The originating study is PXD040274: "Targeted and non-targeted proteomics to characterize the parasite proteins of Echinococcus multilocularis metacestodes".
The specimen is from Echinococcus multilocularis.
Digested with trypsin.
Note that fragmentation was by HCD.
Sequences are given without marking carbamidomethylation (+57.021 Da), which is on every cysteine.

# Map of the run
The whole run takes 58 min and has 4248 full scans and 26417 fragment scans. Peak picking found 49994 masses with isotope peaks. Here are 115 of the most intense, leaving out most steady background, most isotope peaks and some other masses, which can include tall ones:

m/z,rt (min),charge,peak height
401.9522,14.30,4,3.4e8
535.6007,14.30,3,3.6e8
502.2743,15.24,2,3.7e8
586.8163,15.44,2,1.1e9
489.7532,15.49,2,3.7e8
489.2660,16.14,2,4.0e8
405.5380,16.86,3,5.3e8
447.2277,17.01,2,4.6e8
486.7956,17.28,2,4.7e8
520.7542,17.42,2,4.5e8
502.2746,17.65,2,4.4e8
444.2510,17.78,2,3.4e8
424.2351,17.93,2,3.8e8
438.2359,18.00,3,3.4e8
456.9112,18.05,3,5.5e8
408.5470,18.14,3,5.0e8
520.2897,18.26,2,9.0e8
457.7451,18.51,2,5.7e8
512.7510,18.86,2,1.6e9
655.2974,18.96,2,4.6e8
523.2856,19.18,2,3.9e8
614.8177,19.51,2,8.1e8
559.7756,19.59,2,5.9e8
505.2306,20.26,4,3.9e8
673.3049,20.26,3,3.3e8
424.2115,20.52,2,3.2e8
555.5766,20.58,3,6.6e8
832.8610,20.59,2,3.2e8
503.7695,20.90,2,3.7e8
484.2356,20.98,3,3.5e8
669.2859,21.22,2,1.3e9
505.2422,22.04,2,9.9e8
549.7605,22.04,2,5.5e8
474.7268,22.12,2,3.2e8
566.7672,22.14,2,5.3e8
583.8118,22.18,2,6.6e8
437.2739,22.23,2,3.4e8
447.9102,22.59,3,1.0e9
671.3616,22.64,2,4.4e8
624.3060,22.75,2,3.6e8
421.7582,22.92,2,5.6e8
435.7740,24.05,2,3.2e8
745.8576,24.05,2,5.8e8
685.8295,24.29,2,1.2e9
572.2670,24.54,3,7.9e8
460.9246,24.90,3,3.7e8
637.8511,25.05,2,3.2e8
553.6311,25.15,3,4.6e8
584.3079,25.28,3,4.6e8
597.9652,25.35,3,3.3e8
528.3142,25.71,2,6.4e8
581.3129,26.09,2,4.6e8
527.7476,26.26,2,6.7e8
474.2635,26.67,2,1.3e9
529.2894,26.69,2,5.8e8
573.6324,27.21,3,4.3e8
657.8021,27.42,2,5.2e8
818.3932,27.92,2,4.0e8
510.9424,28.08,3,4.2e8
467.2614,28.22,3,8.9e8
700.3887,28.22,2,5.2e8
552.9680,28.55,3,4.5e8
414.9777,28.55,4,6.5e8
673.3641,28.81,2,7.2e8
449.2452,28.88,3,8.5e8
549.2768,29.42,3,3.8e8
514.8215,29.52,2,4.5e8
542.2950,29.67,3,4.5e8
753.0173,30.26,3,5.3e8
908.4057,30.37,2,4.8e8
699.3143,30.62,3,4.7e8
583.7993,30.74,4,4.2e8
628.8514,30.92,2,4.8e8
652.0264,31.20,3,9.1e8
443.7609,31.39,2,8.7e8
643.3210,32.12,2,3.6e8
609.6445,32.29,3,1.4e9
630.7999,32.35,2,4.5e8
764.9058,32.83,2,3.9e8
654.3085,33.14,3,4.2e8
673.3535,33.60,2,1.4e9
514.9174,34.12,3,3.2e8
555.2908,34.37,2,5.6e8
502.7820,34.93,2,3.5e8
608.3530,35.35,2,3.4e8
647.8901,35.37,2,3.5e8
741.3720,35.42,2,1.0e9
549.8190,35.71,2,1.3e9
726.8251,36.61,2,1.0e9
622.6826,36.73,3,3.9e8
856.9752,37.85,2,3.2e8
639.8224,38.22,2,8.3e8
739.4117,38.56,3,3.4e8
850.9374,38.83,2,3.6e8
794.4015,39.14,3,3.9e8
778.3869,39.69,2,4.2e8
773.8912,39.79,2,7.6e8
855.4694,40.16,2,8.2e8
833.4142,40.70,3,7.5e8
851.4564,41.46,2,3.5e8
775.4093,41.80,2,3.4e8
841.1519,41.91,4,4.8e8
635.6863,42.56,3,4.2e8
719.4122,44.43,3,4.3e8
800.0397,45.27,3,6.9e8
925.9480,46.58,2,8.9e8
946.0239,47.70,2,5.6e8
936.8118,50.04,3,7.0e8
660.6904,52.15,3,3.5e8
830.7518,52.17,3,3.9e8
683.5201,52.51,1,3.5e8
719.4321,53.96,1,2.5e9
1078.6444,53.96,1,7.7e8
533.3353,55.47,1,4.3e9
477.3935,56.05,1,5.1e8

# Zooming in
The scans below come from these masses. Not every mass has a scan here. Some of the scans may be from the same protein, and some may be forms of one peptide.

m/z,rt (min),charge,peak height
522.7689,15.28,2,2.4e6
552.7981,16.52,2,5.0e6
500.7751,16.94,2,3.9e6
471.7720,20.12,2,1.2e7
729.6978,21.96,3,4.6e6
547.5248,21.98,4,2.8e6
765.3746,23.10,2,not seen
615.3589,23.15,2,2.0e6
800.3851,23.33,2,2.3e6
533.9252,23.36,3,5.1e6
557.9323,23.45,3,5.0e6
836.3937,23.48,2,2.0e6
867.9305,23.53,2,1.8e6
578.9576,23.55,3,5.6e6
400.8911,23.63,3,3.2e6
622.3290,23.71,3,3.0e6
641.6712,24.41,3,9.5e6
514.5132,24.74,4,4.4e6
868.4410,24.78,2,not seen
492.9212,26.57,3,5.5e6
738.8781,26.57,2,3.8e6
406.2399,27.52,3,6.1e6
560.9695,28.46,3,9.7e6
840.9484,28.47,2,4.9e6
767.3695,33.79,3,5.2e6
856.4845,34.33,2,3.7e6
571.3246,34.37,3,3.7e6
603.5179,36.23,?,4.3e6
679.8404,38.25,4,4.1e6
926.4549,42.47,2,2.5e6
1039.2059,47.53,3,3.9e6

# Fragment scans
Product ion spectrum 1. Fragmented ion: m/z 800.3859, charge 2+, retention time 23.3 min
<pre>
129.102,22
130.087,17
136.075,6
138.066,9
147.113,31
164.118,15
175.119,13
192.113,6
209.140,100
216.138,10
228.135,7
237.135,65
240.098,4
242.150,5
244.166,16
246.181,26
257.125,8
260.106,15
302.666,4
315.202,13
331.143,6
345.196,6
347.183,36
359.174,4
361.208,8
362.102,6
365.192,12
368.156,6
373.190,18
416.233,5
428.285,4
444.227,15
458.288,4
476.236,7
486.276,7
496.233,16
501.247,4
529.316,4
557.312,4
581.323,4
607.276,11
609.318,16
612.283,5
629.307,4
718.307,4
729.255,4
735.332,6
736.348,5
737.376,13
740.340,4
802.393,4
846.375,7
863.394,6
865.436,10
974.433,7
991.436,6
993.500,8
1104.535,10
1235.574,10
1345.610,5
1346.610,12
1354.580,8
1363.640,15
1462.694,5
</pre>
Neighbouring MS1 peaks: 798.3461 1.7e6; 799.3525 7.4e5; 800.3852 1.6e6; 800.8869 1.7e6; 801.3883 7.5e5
Ranking:
  HVQMLQQQMDDVK	firm
Protein: Myosin heavy chain non muscle (EmuJ_000479300, A0A068Y5H6)
Assigned peaks: a2 at 209.14, b2 at 237.14, b3-H2O at 347.18, y1 at 147.11, y2 at 246.18, y1-H2O at 129.10, int. QML at 373.19, y1-NH3 at 130.09, b4 at 496.23, b5 at 609.32, int. QM at 260.11, y11 at 1363.64, b6 at 737.38, y11-NH3 at 1346.61, b3 at 365.19, y5 at 607.28, y10 at 1235.57, y9 at 1104.54, b7 at 865.44, b11 at 1354.58, y3 at 361.21, int. QQ at 257.13, b8 at 993.50, int. VQ at 228.14, y8-NH3 at 974.43, y4 at 476.24, y6 at 735.33, y7 at 863.39, int. MDD at 362.10, int. LQ at 242.15, y12 at 1462.69, y6-NH3 at 718.31, a5 at 581.32, int. QMLQ at 501.25, int. VQM at 359.17

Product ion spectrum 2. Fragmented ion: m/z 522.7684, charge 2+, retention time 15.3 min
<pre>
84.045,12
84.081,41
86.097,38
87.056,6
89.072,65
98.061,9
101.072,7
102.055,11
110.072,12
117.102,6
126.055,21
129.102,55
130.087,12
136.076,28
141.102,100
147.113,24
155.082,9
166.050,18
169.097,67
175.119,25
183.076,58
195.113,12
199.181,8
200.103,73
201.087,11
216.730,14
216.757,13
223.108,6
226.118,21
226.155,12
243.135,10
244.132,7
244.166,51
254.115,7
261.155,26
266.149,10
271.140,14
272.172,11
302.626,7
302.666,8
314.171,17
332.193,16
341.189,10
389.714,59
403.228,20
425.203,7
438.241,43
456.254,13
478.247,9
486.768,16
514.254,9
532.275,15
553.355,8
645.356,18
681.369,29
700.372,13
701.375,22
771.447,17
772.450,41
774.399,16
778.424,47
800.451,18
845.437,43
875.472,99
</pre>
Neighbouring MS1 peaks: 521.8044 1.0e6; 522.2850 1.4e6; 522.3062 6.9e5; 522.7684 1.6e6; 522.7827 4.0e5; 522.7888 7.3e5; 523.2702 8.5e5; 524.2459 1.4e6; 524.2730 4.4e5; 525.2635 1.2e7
Ranking:
  AQAELEAANK	firm
Protein: Myosin heavy chain non muscle (EmuJ_000479300, A0A068Y5H6)
Assigned peaks: b2 at 200.10, b2-NH3 at 183.08, y1-H2O at 129.10, y8 at 845.44, imm K-NH3 at 84.08, imm L/I at 86.10, y2 at 261.16, y1 at 147.11, y4 at 403.23, y6 at 645.36, int. AEL at 314.17, y3 at 332.19, y7 at 774.40, y5 at 532.28, b3 at 271.14, imm E-H2O at 84.05, y1-NH3 at 130.09, imm E at 102.06, parent-NH3++ at 514.25, y9-H2O++ at 478.25, imm Q at 101.07, y2-NH3 at 244.13, b3-NH3 at 254.12, imm N at 87.06

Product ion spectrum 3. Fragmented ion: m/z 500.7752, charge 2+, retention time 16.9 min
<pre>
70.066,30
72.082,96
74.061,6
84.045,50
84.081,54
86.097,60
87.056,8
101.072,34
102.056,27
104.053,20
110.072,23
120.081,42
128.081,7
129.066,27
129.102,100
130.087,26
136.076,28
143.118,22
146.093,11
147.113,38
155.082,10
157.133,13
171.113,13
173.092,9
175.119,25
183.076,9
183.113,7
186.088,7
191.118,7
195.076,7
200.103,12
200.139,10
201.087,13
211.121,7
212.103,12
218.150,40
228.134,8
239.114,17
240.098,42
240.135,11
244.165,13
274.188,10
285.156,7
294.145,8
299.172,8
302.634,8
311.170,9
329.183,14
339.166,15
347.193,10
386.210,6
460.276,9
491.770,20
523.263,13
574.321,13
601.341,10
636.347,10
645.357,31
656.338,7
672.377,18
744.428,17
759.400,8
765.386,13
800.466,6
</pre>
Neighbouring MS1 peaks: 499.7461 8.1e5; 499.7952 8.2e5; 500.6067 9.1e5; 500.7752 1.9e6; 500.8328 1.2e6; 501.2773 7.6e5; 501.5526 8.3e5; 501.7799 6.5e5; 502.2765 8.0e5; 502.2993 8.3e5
Ranking:
  QQVANLEAK	firm
Protein: Myosin heavy chain non muscle (EmuJ_000479300, A0A068Y5H6)
Assigned peaks: y1-H2O at 129.10, imm V at 72.08, imm L/I at 86.10, imm K-NH3 at 84.08, imm E-H2O at 84.05, b2-NH3 at 240.10, y2 at 218.15, y1 at 147.11, a1 at 101.07, y6 at 645.36, imm E at 102.06, y1-NH3 at 130.09, int. VA-CO at 143.12, parent-H2O++ at 491.77, b2-H2O at 239.11, y7 at 744.43, b3-NH3 at 339.17, y3-H2O at 329.18, b5-H2O at 523.26, int. VA at 171.11, int. EA at 201.09, y5 at 574.32, b7-H2O at 765.39, b6-H2O at 636.35, y3 at 347.19, y2-H2O at 200.14, y4 at 460.28, int. EA-H2O at 183.08, int. EA-CO at 173.09, int. QVA at 299.17, int. QV at 228.13, imm N at 87.06, int. VAN at 285.16, int. AN at 186.09

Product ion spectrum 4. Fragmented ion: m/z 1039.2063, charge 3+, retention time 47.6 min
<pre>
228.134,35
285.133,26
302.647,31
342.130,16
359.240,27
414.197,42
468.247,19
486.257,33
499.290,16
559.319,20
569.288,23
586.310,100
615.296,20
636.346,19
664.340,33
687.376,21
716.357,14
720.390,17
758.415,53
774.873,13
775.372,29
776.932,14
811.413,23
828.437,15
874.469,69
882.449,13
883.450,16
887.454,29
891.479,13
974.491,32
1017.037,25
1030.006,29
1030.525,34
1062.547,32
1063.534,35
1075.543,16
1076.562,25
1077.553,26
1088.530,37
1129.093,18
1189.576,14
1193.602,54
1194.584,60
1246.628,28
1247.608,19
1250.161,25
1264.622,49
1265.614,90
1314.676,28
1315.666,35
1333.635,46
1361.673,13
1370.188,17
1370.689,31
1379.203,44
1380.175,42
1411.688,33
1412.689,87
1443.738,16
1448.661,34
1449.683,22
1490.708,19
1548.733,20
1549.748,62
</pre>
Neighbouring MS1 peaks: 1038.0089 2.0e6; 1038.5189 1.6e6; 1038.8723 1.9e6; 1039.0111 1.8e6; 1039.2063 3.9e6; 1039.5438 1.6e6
Ranking:
  DLKEELEALRLELIDSGTNSEAQAEALR as its M+2 isotope	firm
Protein: Myosin heavy chain non muscle (EmuJ_000479300, A0A068Y5H6)
Assigned peaks: y22++ at 1193.60, y7 at 758.42, y13 at 1333.64, y25++ at 1379.20, y10 at 1088.53, y14 at 1448.66, b4 at 486.26, y9 at 974.49, y25-NH3++ at 1370.69, y8 at 887.45, y24++ at 1314.68, y3 at 359.24, y23++ at 1250.16, y6 at 687.38, b5 at 615.30, y5 at 559.32, b4-H2O at 468.25, y21++ at 1129.09, b12++ at 720.39, y25-H2O++ at 1370.19, b13++ at 776.93, y11 at 1189.58

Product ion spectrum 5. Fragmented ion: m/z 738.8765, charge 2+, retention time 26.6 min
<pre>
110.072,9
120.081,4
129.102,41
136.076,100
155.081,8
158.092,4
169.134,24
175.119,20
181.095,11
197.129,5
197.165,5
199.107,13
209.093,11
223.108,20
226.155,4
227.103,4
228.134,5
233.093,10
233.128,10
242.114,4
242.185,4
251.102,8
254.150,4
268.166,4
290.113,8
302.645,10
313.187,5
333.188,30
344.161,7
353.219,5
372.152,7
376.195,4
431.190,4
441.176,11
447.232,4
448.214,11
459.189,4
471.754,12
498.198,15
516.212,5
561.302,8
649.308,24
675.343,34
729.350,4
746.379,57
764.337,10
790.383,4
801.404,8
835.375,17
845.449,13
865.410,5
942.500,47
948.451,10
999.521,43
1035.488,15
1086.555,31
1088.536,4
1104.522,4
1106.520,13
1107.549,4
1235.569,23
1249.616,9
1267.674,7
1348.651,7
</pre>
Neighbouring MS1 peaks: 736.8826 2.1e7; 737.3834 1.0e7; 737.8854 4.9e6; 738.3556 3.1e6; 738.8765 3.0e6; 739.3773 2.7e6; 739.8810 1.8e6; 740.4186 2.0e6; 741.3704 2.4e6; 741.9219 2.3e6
Ranking:
  KLEASLADAMANSR	firm
Protein: Myosin heavy chain non muscle (EmuJ_000479300, A0A068Y5H6)
Assigned peaks: y6 at 649.31, y12 at 1235.57, y1 at 175.12, y8 at 835.38, y10 at 1035.49, y11 at 1106.52, y7 at 764.34, y9 at 948.45, y13 at 1348.65, b3-H2O at 353.22, y1-NH3 at 158.09, y3 at 376.20, y4 at 447.23, b2 at 242.19
Probable co-eluting peptide: EPYSGPVANLDSAR, charge 2, m/z 738.36; its peaks: b2 at 227.10, y3 at 333.19, y4 at 448.21, y5 at 561.30, y6 at 675.34, y7 at 746.38, y8 at 845.45, y9 at 942.50, y10 at 999.52, y11 at 1086.56, y12 at 1249.62

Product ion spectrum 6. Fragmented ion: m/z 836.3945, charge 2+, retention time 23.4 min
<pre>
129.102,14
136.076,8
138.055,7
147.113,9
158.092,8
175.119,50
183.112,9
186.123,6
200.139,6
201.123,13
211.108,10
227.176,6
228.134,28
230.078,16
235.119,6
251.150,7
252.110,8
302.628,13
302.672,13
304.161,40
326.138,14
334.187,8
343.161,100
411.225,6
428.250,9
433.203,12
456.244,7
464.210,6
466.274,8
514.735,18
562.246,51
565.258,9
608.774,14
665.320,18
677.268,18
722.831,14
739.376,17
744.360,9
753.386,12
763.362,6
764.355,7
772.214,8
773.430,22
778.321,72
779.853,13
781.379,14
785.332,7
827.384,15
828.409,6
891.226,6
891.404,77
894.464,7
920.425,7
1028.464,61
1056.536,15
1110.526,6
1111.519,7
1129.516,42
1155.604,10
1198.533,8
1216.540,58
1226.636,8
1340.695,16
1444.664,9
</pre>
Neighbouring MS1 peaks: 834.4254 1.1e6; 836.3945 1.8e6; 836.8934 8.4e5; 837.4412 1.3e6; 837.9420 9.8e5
Ranking:
  LNDLSTHLTDEEER	firm
Protein: Myosin heavy chain non muscle (EmuJ_000479300, A0A068Y5H6)
Assigned peaks: b3 at 343.16, y7 at 891.40, y6 at 778.32, y8 at 1028.46, y10 at 1216.54, y4 at 562.25, y1 at 175.12, y9 at 1129.52, y2 at 304.16, b2 at 228.13, y8++ at 514.74, y11++ at 665.32, y5 at 677.27, int. ND at 230.08, parent-H2O++ at 827.38, b7 at 781.38, y10++ at 608.77, y12++ at 722.83, b3-NH3 at 326.14, y13++ at 779.85, int. LS at 201.12, y3 at 433.20, a7 at 753.39, b2-NH3 at 211.11, y12 at 1444.66, a4 at 428.25, y9++ at 565.26, int. LS-H2O at 183.11, y1-NH3 at 158.09, y10-H2O at 1198.53, b4 at 456.24, b7-NH3 at 764.36, b8 at 894.46, int. HL at 251.15, a2 at 200.14

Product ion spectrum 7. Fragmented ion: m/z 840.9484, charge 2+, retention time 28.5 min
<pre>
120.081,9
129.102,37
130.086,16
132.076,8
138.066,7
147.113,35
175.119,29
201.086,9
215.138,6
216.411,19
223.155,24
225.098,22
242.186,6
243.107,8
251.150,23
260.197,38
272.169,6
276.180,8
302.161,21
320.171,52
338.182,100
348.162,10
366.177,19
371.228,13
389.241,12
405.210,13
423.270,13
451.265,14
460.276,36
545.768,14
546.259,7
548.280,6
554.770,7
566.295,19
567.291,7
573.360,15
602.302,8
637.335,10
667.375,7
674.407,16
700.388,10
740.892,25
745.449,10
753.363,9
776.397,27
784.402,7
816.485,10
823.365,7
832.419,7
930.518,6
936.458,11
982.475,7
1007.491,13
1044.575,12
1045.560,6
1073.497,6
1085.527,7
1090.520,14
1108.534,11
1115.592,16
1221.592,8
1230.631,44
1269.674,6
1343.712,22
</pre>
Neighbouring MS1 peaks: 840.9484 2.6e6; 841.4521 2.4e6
Ranking:
  LSHLDANNAATIAELK	firm
Protein: Myosin heavy chain non muscle (EmuJ_000479300, A0A068Y5H6)
Assigned peaks: b3 at 338.18, b3-H2O at 320.17, y12 at 1230.63, y2 at 260.20, y1-H2O at 129.10, y4 at 460.28, y1 at 147.11, y14++ at 740.89, int. HL-CO at 223.16, int. HL at 251.15, y13 at 1343.71, int. SH at 225.10, int. HLD at 366.18, b5 at 566.30, y11 at 1115.59, y1-NH3 at 130.09, y6 at 674.41, y5 at 573.36, b4 at 451.27, b11-H2O++ at 545.77, b11-H2O at 1090.52, y3-H2O at 371.23, a4 at 423.27, b10 at 1007.49, y3 at 389.24, y10 at 1044.58, b9 at 936.46, b11 at 1108.53, y7 at 745.45, y8 at 816.49, b6 at 637.34, int. AE at 201.09, b12-H2O++ at 602.30, b11++ at 554.77, y15++ at 784.40, b11-NH3++ at 546.26, int. TI at 215.14, y2-H2O at 242.19, y9 at 930.52, b5-H2O at 548.28

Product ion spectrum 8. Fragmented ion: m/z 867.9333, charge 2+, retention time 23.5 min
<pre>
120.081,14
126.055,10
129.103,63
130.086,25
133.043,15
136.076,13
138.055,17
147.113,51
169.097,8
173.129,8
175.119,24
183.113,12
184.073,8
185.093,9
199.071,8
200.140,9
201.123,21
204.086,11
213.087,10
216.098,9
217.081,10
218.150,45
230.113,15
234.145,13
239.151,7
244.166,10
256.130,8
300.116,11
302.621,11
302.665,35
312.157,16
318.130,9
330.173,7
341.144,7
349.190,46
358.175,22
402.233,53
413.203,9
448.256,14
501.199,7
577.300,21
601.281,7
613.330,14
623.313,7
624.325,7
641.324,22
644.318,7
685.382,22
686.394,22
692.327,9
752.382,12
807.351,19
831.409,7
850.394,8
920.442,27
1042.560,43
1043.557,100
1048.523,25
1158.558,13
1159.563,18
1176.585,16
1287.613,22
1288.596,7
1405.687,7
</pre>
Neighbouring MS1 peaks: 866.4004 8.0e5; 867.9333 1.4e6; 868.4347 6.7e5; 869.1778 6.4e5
Ranking:
  LSETQQKLDDEVMAK	firm
Protein: Myosin heavy chain non muscle (EmuJ_000479300, A0A068Y5H6)
Assigned peaks: y1-H2O at 129.10, y1 at 147.11, y3 at 349.19, y2 at 218.15, y8 at 920.44, y9 at 1048.52, y1-NH3 at 130.09, b11 at 1287.61, y5 at 577.30, b2 at 201.12, y7 at 807.35, y10-NH3 at 1159.56, b3-H2O at 312.16, y10 at 1176.59, int. TQ at 230.11, y4 at 448.26, b10 at 1158.56, b2-H2O at 183.11, int. SET-H2O at 300.12, int. SE at 217.08, y6 at 692.33, y2-H2O at 200.14, b4-H2O at 413.20, int. SET at 318.13, int. SE-H2O at 199.07, a2 at 173.13, y12 at 1405.69, b11++ at 644.32

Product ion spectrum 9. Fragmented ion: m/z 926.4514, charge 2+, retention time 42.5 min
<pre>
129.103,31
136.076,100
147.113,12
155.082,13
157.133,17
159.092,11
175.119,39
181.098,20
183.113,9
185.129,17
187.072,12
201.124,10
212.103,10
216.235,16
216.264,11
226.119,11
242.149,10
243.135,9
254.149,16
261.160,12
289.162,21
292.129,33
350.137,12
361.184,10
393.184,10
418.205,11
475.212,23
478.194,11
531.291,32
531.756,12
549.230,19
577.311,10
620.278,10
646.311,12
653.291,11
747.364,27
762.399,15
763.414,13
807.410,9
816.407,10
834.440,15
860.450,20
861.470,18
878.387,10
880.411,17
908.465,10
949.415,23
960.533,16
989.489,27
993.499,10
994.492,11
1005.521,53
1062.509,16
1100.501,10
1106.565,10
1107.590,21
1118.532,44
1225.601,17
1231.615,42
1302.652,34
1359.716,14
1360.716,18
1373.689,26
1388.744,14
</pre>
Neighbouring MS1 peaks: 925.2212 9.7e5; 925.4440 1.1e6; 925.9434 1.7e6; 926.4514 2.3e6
Ranking:
  ADYQAALEEITDLENR as its M+1 isotope	good
Protein: Myosin heavy chain non muscle (EmuJ_000479300, A0A068Y5H6)
Assigned peaks: imm Y at 136.08, y9 at 1118.53, y10 at 1231.62, y1 at 175.12, y11 at 1302.65, int. YQ at 292.13, y4 at 531.29, y6 at 747.36, y8 at 989.49, y12 at 1373.69, y2 at 289.16, y7 at 860.45, b5 at 549.23, int. AL-CO at 157.13, int. AL at 185.13, y5 at 646.31, b3 at 350.14, b2 at 187.07, y3 at 418.21, b4 at 478.19, int. LE at 243.14

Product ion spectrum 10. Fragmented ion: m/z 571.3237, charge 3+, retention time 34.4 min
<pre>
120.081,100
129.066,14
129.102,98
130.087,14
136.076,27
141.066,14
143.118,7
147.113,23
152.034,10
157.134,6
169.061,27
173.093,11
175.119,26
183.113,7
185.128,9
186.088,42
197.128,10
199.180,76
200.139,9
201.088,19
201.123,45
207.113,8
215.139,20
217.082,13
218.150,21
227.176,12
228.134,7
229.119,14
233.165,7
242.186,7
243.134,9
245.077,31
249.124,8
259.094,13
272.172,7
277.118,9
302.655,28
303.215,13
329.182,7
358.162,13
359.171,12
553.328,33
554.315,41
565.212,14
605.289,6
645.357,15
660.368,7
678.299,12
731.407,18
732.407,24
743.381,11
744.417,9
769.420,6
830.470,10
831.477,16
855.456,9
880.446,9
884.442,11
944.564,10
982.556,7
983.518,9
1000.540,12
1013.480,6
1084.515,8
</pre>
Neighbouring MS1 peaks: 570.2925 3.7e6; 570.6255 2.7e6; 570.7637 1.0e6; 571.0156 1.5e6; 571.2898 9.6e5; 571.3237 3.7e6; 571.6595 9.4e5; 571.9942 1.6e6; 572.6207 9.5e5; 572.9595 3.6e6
Compared with scan 3, this peptide measures about 711.41 Da heavier. Shared peaks include that scan's y1, y2 and y6.
Ranking:
  LIDELKQQVANLEAK	good
Protein: Myosin heavy chain non muscle (EmuJ_000479300, A0A068Y5H6)
Assigned peaks: y1-H2O at 129.10, a2 at 199.18, y2-NH3 at 201.12, y1 at 147.11, y2 at 218.15, y6 at 645.36, y1-NH3 at 130.09, int. IDE at 358.16, b2 at 227.18, y9 at 1000.54, y9-NH3 at 983.52, y8-NH3 at 855.46, y2-H2O at 200.14, y3-H2O at 329.18

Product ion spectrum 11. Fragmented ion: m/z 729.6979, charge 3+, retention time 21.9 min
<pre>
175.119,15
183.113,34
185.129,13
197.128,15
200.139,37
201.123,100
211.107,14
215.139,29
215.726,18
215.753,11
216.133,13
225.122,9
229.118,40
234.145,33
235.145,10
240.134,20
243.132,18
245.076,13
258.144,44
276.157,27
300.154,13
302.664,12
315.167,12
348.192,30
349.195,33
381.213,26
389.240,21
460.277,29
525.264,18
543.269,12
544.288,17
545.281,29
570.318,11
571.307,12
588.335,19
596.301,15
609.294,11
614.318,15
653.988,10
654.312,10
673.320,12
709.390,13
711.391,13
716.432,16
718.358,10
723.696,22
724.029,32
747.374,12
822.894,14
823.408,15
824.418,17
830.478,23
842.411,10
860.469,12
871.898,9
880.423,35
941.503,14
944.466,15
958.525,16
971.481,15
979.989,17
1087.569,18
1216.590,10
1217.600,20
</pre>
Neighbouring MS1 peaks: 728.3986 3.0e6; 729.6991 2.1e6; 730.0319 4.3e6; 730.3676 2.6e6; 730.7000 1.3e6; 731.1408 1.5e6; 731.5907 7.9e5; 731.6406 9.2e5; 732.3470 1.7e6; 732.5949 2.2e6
Ranking:
  EVAKDALDEEEQNKQALEK	firm
Protein: Myosin heavy chain non muscle (EmuJ_000479300, A0A068Y5H6)
Assigned peaks: a2 at 201.12, y2-H2O at 258.14, b2 at 229.12, int. AK at 200.14, y15++ at 880.42, parent-NH3+++ at 724.03, int. LE-CO at 215.14, y4 at 460.28, y2 at 276.16, y7 at 830.48, parent-H2O+++ at 723.70, y3 at 389.24, y5 at 588.34, int. LE at 243.13, b5-H2O at 525.26, y9 at 1087.57, b8-H2O at 824.42, y17++ at 979.99, y9++ at 544.29, y6 at 716.43, y8 at 958.53, b6 at 614.32, y16++ at 944.47, b9 at 971.48, b6-H2O at 596.30, b2-H2O at 211.11, y8-NH3 at 941.50, y14++ at 822.89, b3 at 300.15, int. AL at 185.13, int. DE at 245.08, b7-H2O at 709.39, int. AKD at 315.17, y5-NH3 at 571.31, b5 at 543.27, y5-H2O at 570.32, b8 at 842.41, y15-NH3++ at 871.90, int. LE-H2O at 225.12

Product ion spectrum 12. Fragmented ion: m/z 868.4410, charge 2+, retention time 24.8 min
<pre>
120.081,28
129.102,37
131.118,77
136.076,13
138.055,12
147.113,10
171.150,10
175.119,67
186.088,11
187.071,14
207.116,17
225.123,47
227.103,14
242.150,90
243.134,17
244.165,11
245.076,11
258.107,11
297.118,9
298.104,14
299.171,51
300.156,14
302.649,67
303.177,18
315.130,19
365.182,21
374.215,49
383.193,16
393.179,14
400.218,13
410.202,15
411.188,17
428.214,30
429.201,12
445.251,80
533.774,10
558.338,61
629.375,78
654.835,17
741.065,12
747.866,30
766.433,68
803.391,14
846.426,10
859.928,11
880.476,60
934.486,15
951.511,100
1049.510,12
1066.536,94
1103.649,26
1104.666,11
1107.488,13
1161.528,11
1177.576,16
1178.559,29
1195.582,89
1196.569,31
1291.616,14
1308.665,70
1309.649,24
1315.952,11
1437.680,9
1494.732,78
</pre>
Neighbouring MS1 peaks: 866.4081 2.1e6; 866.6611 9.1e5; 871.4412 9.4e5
Ranking:
  LQGELEDANHALAAQR	firm
Protein: Myosin heavy chain non muscle (EmuJ_000479300, A0A068Y5H6)
Assigned peaks: y9 at 951.51, y10 at 1066.54, b2 at 242.15, y11 at 1195.58, y4 at 445.25, y14 at 1494.73, y6 at 629.38, y12 at 1308.67, y7 at 766.43, y1 at 175.12, y5 at 558.34, y8 at 880.48, b3 at 299.17, y3 at 374.22, b2-NH3 at 225.12, b4 at 428.21, y14++ at 747.87, int. QGE at 315.13, y2 at 303.18, b4-NH3 at 411.19, int. EL at 243.13, y12++ at 654.84, y11-H2O at 1177.58, b4-H2O at 410.20, y9-NH3 at 934.49, b12 at 1291.62, int. GEL at 300.16, int. GE at 187.07, y15-NH3++ at 803.39, a4 at 400.22, int. GELE at 429.20, y10-NH3 at 1049.51, int. ED at 245.08, b11-NH3 at 1161.53, int. QG at 186.09, parent-NH3++ at 859.93, y10++ at 533.77, int. QGE-H2O at 297.12

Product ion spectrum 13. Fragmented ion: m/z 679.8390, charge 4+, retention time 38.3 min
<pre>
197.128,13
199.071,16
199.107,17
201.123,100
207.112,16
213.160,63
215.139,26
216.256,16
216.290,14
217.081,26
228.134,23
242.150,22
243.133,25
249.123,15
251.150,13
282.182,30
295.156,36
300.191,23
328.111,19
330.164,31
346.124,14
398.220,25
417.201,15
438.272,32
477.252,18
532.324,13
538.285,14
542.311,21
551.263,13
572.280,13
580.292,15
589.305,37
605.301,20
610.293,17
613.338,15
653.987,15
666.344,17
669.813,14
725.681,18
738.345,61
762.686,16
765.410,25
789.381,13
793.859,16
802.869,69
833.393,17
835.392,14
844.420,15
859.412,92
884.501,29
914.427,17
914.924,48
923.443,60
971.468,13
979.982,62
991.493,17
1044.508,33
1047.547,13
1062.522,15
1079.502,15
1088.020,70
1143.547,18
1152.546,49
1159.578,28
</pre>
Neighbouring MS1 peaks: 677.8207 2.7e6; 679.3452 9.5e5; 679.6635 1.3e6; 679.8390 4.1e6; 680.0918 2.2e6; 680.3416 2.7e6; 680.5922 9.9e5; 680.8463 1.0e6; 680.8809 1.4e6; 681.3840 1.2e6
Ranking:
  LVSLESELQIEHESFASLDERER	firm
Protein: Myosin heavy chain non muscle (EmuJ_000479300, A0A068Y5H6)
Assigned peaks: int. SL at 201.12, y14++ at 859.41, y18++ at 1088.02, y13++ at 802.87, b2 at 213.16, y16++ at 979.98, y12++ at 738.35, y15++ at 923.44, y19++ at 1152.55, y15-NH3++ at 914.92, y4 at 589.31, y4++ at 295.16, y17++ at 1044.51, int. SLE at 330.16, b3-H2O at 282.18, int. LE-CO at 215.14, int. ES at 217.08, int. LE at 243.13, b3 at 300.19, int. LQ at 242.15, b5 at 542.31, y10++ at 605.30, int. ESE-H2O at 328.11, y18+++ at 725.68, y19-H2O++ at 1143.55, y15-H2O++ at 914.43, int. ES-H2O at 199.07, y13-H2O++ at 793.86, int. SLES at 417.20, y18-NH3++ at 1079.50, y21+++ at 835.39, y11++ at 669.81, int. ESE at 346.12, y16-NH3++ at 971.47, y4-NH3 at 572.28, b14-NH3++ at 789.38

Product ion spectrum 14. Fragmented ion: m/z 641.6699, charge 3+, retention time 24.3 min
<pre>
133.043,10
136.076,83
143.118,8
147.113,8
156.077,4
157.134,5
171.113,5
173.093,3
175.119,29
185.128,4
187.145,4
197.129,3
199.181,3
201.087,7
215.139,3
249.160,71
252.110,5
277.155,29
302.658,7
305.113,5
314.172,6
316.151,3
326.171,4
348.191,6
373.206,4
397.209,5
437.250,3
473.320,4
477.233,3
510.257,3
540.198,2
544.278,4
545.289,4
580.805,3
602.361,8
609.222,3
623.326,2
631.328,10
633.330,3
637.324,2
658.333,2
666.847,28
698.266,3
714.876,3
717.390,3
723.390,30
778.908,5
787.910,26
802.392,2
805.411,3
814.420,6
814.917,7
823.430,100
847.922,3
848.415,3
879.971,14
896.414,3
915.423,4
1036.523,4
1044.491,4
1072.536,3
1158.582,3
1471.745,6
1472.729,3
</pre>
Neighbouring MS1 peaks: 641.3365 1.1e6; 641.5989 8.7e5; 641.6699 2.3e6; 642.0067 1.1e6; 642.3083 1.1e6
Ranking:
  YLAEIATASERDEVAKR as its M+1 isotope	good
Protein: 14-3-3 protein epsilon (EmuJ_000231300, A0A087W1V5)
Assigned peaks: y15++ at 823.43, imm Y at 136.08, a2 at 249.16, y13++ at 723.39, b2 at 277.16, y1 at 175.12, y12++ at 666.85, y14++ at 787.91, y16++ at 879.97, y11++ at 631.33, int. VA-CO at 143.12, y5 at 602.36, y15-NH3++ at 814.92, int. AE at 201.09, b3 at 348.19, int. LAE at 314.17, y15-H2O++ at 814.42, y14-H2O++ at 778.91, int. LA-CO at 157.13, int. VA at 171.11, int. LA at 185.13, y4 at 473.32, y9++ at 545.29, b4 at 477.23, int. AT at 173.09, y13-NH3++ at 714.88, y7++ at 437.25, y9-NH3 at 1072.54, y10++ at 580.81, y6 at 717.39, y12-NH3++ at 658.33

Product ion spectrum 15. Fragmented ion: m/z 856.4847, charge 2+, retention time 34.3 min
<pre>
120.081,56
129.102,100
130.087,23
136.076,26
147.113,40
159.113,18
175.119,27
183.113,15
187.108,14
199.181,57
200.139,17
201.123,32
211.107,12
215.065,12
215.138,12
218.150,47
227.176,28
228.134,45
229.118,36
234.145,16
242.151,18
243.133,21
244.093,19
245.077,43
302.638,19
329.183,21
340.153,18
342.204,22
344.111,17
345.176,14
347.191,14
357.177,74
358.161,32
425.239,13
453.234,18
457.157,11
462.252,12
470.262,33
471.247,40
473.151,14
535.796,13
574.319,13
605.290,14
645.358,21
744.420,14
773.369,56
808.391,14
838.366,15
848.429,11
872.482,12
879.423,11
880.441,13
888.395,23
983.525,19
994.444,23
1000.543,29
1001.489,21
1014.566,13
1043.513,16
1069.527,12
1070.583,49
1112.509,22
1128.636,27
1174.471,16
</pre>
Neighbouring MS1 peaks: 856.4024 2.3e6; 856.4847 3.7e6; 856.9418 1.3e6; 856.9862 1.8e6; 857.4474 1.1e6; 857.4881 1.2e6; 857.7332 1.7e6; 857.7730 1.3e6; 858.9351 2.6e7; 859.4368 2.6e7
Same neutral mass as scan 10, at another charge and at about the same time. Shared peaks include scan 10's b2, y1, y2, y6 and y9.
Ranking:
  LIDELKQQVANLEAK	firm
Protein: Myosin heavy chain non muscle (EmuJ_000479300, A0A068Y5H6)
Assigned peaks: y1-H2O at 129.10, int. NLE at 357.18, a2 at 199.18, y2 at 218.15, y1 at 147.11, b4 at 471.25, y2-NH3 at 201.12, int. IDE at 358.16, y9 at 1000.54, b2 at 227.18, y10 at 1128.64, y1-NH3 at 130.09, b3 at 342.20, y3-H2O at 329.18, y6 at 645.36, y9-NH3 at 983.53, b4-H2O at 453.23, int. IDE-H2O at 340.15, y2-H2O at 200.14, y7 at 744.42, y3 at 347.19, y5 at 574.32, y8 at 872.48

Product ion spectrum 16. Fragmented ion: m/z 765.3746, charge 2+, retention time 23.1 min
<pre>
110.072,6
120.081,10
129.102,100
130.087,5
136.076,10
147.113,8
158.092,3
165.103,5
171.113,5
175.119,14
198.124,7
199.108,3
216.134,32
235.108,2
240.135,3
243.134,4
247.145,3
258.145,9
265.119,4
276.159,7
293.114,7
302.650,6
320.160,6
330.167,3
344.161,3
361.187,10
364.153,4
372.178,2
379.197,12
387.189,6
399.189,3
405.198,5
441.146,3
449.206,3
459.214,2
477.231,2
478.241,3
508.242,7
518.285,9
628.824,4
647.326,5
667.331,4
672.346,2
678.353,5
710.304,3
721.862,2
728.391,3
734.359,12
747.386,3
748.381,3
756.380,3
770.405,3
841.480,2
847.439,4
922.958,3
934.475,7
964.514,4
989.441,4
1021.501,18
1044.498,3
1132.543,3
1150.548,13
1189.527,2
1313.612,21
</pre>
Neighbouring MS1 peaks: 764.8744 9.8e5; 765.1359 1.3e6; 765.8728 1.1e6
Ranking:
  SKYESSISELEEK as its M+1 isotope	firm
Protein: Myosin heavy chain non muscle (EmuJ_000479300, A0A068Y5H6)
Assigned peaks: y1-H2O at 129.10, b2 at 216.13, y11 at 1313.61, y9 at 1021.50, y10 at 1150.55, y6 at 734.36, b3 at 379.20, b3-H2O at 361.19, imm Y at 136.08, y4 at 518.29, y2-H2O at 258.15, y1 at 147.11, b2-H2O at 198.12, b4 at 508.24, y8 at 934.48, int. YE at 293.11, y2 at 276.16, y3-H2O at 387.19, y3 at 405.20, y1-NH3 at 130.09, y5 at 647.33, int. EL at 243.13, y7 at 847.44, int. YE-CO at 265.12, b2-NH3 at 199.11, int. ISE at 330.17, y10-H2O at 1132.54, int. ELE at 372.18

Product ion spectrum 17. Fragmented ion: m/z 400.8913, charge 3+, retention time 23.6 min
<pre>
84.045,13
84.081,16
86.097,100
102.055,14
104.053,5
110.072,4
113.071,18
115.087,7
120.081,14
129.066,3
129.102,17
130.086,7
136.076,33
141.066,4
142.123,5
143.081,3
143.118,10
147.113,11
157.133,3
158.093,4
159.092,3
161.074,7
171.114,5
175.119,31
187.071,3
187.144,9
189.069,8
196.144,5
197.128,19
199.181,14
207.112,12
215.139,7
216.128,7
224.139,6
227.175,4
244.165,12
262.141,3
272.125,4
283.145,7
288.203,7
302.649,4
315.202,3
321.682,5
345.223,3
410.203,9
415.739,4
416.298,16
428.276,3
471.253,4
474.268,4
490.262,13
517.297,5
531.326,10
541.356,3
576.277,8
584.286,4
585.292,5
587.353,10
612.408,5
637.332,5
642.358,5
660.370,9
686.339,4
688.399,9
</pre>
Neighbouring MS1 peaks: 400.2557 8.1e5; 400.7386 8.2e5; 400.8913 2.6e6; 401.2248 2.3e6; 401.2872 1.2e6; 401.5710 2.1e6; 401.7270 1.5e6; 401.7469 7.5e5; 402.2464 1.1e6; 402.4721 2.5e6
Ranking:
  QLEGLEDIRK	firm
Protein: Myosin heavy chain non muscle (EmuJ_000479300, A0A068Y5H6)
Assigned peaks: imm L/I at 86.10, y1-H2O at 129.10, imm K-NH3 at 84.08, y3 at 416.30, imm E at 102.06, imm E-H2O at 84.05, y1 at 147.11, y4 at 531.33, y5 at 660.37, b4-H2O at 410.20, y1-NH3 at 130.09, b2-H2O at 224.14, y5-H2O++ at 321.68, y5-H2O at 642.36, y8-H2O++ at 471.25, y7++ at 415.74

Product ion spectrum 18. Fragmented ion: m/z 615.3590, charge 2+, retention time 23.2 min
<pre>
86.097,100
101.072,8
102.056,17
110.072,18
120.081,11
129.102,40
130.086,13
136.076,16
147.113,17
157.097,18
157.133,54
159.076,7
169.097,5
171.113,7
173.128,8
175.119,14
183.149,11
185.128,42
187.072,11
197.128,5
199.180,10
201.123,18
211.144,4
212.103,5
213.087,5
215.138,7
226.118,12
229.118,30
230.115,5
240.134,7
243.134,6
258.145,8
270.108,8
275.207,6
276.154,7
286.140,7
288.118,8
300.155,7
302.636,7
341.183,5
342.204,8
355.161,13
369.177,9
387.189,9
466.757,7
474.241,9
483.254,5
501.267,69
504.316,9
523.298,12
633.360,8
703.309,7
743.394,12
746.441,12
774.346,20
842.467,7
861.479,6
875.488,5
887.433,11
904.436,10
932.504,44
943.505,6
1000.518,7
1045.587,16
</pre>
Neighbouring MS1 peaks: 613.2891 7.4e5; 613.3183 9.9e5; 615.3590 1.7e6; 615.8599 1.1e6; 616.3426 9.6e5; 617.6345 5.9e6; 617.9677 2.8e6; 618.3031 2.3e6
Ranking:
  ALIGELETQKK	firm
Protein: Myosin heavy chain non muscle (EmuJ_000479300, A0A068Y5H6)
Assigned peaks: imm L/I at 86.10, a2 at 157.13, y8 at 932.50, b2 at 185.13, y1-H2O at 129.10, y1 at 147.11, imm E at 102.06, y9 at 1045.59, y1-NH3 at 130.09, y9++ at 523.30, y6 at 746.44, y4 at 504.32, imm Q at 101.07, y5 at 633.36, y8++ at 466.76, int. IGE at 300.16, y2 at 275.21, y7 at 875.49

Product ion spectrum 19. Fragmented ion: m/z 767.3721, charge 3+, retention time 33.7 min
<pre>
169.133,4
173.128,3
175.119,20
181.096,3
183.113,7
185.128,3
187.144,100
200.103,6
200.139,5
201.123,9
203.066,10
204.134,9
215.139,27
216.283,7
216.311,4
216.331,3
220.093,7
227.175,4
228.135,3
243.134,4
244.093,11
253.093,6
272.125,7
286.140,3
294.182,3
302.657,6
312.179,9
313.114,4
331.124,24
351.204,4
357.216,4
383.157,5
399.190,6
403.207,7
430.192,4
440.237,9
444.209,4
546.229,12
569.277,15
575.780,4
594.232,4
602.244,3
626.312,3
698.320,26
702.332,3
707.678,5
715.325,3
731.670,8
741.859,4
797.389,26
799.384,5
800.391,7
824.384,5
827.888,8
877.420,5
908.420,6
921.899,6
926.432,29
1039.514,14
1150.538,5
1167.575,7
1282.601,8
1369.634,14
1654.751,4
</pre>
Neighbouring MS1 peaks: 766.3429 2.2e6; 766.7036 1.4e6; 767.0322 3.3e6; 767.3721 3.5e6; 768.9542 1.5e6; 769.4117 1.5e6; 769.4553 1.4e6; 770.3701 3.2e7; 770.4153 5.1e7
Ranking:
  TLSDQVGDISDQLEVEEQHR as its M+2 isotope	firm
Protein: Myosin heavy chain non muscle (EmuJ_000479300, A0A068Y5H6)
Assigned peaks: a2 at 187.14, y7 at 926.43, b2 at 215.14, y6 at 797.39, y5 at 698.32, int. SDQ at 331.12, y1 at 175.12, y4 at 569.28, y8 at 1039.51, y11 at 1369.63, int. DQ at 244.09, int. SD at 203.07, y3 at 440.24, int. LS at 201.12, y2 at 312.18, y10 at 1282.60, y14++ at 827.89, int. LS-H2O at 183.11, y9 at 1167.58, int. VGD at 272.13, y7-H2O at 908.42, b4-H2O at 399.19, y13++ at 799.38, y15++ at 877.42, int. QV-CO at 200.14, y9-NH3 at 1150.54, int. LSDQ at 444.21, int. SDQV at 430.19, y14 at 1654.75, y12++ at 741.86, int. LE at 243.13, int. SDQ-H2O at 313.11, y9-NH3++ at 575.78, int. QV at 228.14, int. GDI at 286.14, b6-H2O at 626.31, int. LS-CO at 173.13

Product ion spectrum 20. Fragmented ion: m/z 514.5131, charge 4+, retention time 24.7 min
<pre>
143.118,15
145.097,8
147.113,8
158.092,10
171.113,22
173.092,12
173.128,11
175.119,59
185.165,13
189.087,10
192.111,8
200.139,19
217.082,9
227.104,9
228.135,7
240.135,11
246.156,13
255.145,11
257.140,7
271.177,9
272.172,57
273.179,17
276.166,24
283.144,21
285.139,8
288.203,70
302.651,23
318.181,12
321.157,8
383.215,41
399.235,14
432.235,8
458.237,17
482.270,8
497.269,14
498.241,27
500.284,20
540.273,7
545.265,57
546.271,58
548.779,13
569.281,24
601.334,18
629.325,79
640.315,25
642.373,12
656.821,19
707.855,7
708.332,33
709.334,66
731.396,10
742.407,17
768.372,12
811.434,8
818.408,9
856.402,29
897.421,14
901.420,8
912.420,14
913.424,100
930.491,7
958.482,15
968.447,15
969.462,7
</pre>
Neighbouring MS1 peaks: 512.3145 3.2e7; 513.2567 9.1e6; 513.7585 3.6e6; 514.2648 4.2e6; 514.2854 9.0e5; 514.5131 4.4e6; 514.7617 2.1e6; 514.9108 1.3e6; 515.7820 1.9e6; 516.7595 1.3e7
Ranking:
  RLETEISEKAEQAADHAR as its M+1 isotope	firm
Protein: Myosin heavy chain non muscle (EmuJ_000479300, A0A068Y5H6)
Assigned peaks: b5 at 629.33, y1 at 175.12, y3 at 383.22, y4 at 498.24, y6 at 640.32, y5 at 569.28, b4 at 500.28, y12++ at 656.82, a5 at 601.33, b6 at 742.41, y9 at 968.45, b8 at 958.48, y8 at 897.42, b3 at 399.24, y2 at 246.16, y10++ at 548.78, y7 at 768.37, y1-NH3 at 158.09, b4-H2O at 482.27, b7-H2O at 811.43, y3++ at 192.11, y5++ at 285.14, y10-NH3++ at 540.27, b12++ at 707.86, a8 at 930.49

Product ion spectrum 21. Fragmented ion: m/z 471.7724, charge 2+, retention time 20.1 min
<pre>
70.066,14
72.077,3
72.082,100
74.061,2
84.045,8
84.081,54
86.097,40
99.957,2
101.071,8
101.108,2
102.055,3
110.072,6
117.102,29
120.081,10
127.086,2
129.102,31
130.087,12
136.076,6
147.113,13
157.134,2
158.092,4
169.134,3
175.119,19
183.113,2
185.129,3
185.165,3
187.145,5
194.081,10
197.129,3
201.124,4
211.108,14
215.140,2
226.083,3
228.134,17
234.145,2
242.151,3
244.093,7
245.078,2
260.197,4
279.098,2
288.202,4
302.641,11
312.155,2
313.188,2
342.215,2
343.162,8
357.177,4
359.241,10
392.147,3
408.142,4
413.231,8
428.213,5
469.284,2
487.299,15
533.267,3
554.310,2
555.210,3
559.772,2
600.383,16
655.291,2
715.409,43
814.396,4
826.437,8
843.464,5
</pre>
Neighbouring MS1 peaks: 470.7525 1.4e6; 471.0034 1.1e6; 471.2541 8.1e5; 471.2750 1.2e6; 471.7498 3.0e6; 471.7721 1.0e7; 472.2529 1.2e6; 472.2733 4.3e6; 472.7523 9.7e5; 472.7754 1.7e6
Ranking:
  VQDIQAIR	firm
Protein: Myosin heavy chain non muscle (EmuJ_000479300, A0A068Y5H6)
Assigned peaks: imm V at 72.08, y6 at 715.41, imm L/I at 86.10, y1 at 175.12, b2 at 228.13, y5 at 600.38, y4 at 487.30, b2-NH3 at 211.11, y3 at 359.24, y7-NH3 at 826.44, b3 at 343.16, y7-H2O++ at 413.23, imm Q-NH3 at 84.05, imm Q at 101.07, int. QD at 244.09, y7 at 843.46, int. DIQA at 428.21, int. QDI at 357.18, y2 at 288.20, y1-NH3 at 158.09, int. IQ at 242.15, int. AI at 185.13, y3-NH3 at 342.22, int. IQA at 313.19, int. AI-CO at 157.13, y4-H2O at 469.28

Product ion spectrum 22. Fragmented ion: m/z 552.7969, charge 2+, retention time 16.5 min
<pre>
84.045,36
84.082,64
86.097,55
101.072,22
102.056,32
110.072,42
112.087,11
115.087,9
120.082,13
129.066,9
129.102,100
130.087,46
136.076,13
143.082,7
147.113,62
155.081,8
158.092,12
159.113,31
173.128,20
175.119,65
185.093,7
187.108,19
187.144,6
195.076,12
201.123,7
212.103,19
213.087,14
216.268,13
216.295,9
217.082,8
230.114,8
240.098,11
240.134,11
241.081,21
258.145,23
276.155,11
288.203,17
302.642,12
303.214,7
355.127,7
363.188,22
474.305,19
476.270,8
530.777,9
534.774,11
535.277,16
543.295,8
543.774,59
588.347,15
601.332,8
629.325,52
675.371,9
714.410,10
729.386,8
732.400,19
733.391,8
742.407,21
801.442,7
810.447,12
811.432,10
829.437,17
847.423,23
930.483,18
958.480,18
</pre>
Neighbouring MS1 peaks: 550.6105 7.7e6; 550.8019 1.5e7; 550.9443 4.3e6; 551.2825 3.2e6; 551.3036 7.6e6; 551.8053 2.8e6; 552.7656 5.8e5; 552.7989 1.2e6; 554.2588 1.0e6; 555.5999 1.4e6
Ranking:
  RLETEISEK	firm
Protein: Myosin heavy chain non muscle (EmuJ_000479300, A0A068Y5H6)
Assigned peaks: y1-H2O at 129.10, imm K-NH3 at 84.08, y1 at 147.11, imm L/I at 86.10, b5 at 629.33, y1-NH3 at 130.09, imm E-H2O at 84.05, imm E at 102.06, y2-H2O at 258.15, y3 at 363.19, b6 at 742.41, b8 at 958.48, y8-H2O at 930.48, b7 at 829.44, y2 at 276.16, imm R-NH3 at 112.09, b7-H2O at 811.43, a6 at 714.41, a5 at 601.33, y4 at 476.27, a7 at 801.44

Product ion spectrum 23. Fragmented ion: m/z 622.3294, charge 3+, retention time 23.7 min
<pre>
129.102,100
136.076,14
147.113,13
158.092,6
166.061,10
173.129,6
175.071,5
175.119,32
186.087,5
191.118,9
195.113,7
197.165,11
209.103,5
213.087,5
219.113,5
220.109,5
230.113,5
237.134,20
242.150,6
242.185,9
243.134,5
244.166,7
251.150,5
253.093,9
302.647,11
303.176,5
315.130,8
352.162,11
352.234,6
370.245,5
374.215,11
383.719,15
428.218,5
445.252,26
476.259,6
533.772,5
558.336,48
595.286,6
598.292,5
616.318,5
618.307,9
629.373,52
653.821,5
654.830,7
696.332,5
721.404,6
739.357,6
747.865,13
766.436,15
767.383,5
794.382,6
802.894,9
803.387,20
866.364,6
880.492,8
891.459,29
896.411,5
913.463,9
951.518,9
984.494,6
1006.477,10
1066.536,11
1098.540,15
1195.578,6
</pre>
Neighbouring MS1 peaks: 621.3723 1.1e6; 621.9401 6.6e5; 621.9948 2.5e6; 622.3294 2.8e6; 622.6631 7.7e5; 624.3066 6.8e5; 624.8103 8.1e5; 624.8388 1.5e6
Ranking:
  KLQGELEDANHALAAQR as its M+1 isotope	firm
Protein: Myosin heavy chain non muscle (EmuJ_000479300, A0A068Y5H6)
Assigned peaks: y6 at 629.37, y5 at 558.34, y1 at 175.12, y4 at 445.25, y15-NH3++ at 803.39, b10 at 1098.54, y7++ at 383.72, y7 at 766.44, y14++ at 747.87, y3 at 374.22, y10 at 1066.54, b11++ at 618.31, b2 at 242.19, y9 at 951.52, y15-H2O++ at 802.89, b8 at 913.46, int. QGE at 315.13, y12++ at 654.83, b3-H2O at 352.23, y1-NH3 at 158.09, y14-NH3++ at 739.36, y11 at 1195.58, y9++ at 476.26, b9 at 984.49, int. LQ at 242.15, y10++ at 533.77, int. EL at 243.13, int. HA at 209.10, int. QG at 186.09, b12++ at 653.82, y11++ at 598.29, b3 at 370.25, parent-NH3+++ at 616.32, y2 at 303.18

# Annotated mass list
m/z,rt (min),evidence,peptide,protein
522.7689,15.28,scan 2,AQAELEAANK,Myosin heavy chain non muscle (A0A068Y5H6)
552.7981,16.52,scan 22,RLETEISEK,Myosin heavy chain non muscle (A0A068Y5H6)
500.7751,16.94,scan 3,QQVANLEAK,Myosin heavy chain non muscle (A0A068Y5H6)
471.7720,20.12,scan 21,VQDIQAIR,Myosin heavy chain non muscle (A0A068Y5H6)
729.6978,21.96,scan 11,EVAKDALDEEEQNKQALEK,Myosin heavy chain non muscle (A0A068Y5H6)
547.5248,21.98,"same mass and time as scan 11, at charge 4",EVAKDALDEEEQNKQALEK,Myosin heavy chain non muscle (A0A068Y5H6)
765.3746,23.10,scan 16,SKYESSISELEEK as its M+1 isotope,Myosin heavy chain non muscle (A0A068Y5H6)
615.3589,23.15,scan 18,ALIGELETQKK,Myosin heavy chain non muscle (A0A068Y5H6)
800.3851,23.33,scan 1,HVQMLQQQMDDVK,Myosin heavy chain non muscle (A0A068Y5H6)
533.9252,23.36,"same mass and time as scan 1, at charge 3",HVQMLQQQMDDVK,Myosin heavy chain non muscle (A0A068Y5H6)
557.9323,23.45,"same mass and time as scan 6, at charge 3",LNDLSTHLTDEEER,Myosin heavy chain non muscle (A0A068Y5H6)
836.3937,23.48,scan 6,LNDLSTHLTDEEER,Myosin heavy chain non muscle (A0A068Y5H6)
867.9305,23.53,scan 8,LSETQQKLDDEVMAK,Myosin heavy chain non muscle (A0A068Y5H6)
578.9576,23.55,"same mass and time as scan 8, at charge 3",LSETQQKLDDEVMAK,Myosin heavy chain non muscle (A0A068Y5H6)
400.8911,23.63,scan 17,QLEGLEDIRK,Myosin heavy chain non muscle (A0A068Y5H6)
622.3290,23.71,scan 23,KLQGELEDANHALAAQR as its M+1 isotope,Myosin heavy chain non muscle (A0A068Y5H6)
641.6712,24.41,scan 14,YLAEIATASERDEVAKR as its M+1 isotope,14-3-3 protein epsilon (A0A087W1V5)
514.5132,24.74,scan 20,RLETEISEKAEQAADHAR as its M+1 isotope,Myosin heavy chain non muscle (A0A068Y5H6)
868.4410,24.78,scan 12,LQGELEDANHALAAQR,Myosin heavy chain non muscle (A0A068Y5H6)
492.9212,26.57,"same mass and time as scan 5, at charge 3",KLEASLADAMANSR,Myosin heavy chain non muscle (A0A068Y5H6)
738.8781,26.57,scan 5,KLEASLADAMANSR,Myosin heavy chain non muscle (A0A068Y5H6)
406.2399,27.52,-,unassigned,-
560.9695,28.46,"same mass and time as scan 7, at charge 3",LSHLDANNAATIAELK,Myosin heavy chain non muscle (A0A068Y5H6)
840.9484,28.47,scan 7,LSHLDANNAATIAELK,Myosin heavy chain non muscle (A0A068Y5H6)
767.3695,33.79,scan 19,TLSDQVGDISDQLEVEEQHR as its M+2 isotope,Myosin heavy chain non muscle (A0A068Y5H6)
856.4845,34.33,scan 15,LIDELKQQVANLEAK,Myosin heavy chain non muscle (A0A068Y5H6)
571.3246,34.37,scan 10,LIDELKQQVANLEAK,Myosin heavy chain non muscle (A0A068Y5H6)
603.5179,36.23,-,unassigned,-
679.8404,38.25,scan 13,LVSLESELQIEHESFASLDERER,Myosin heavy chain non muscle (A0A068Y5H6)
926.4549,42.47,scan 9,ADYQAALEEITDLENR as its M+1 isotope,Myosin heavy chain non muscle (A0A068Y5H6)
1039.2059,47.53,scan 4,DLKEELEALRLELIDSGTNSEAQAEALR as its M+2 isotope,Myosin heavy chain non muscle (A0A068Y5H6)

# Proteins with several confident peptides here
- Scans 1, 2, 3, 4, 5, 6, 7, 8, 9, 10, 11, 12, 13, 15, 16, 17, 18, 19, 20, 21, 22 and 23: 21 peptides of Myosin heavy chain non muscle (EmuJ_000479300, A0A068Y5H6). These scans cover residues 818-825, 897-919, 923-938, 944-974, 1016-1029, 1038-1050, 1067-1114, 1151-1178, 1293-1302, 1314-1329, 1354-1385, 1394-1403, 1432-1448 and 1460-1473 of its 1990 residues.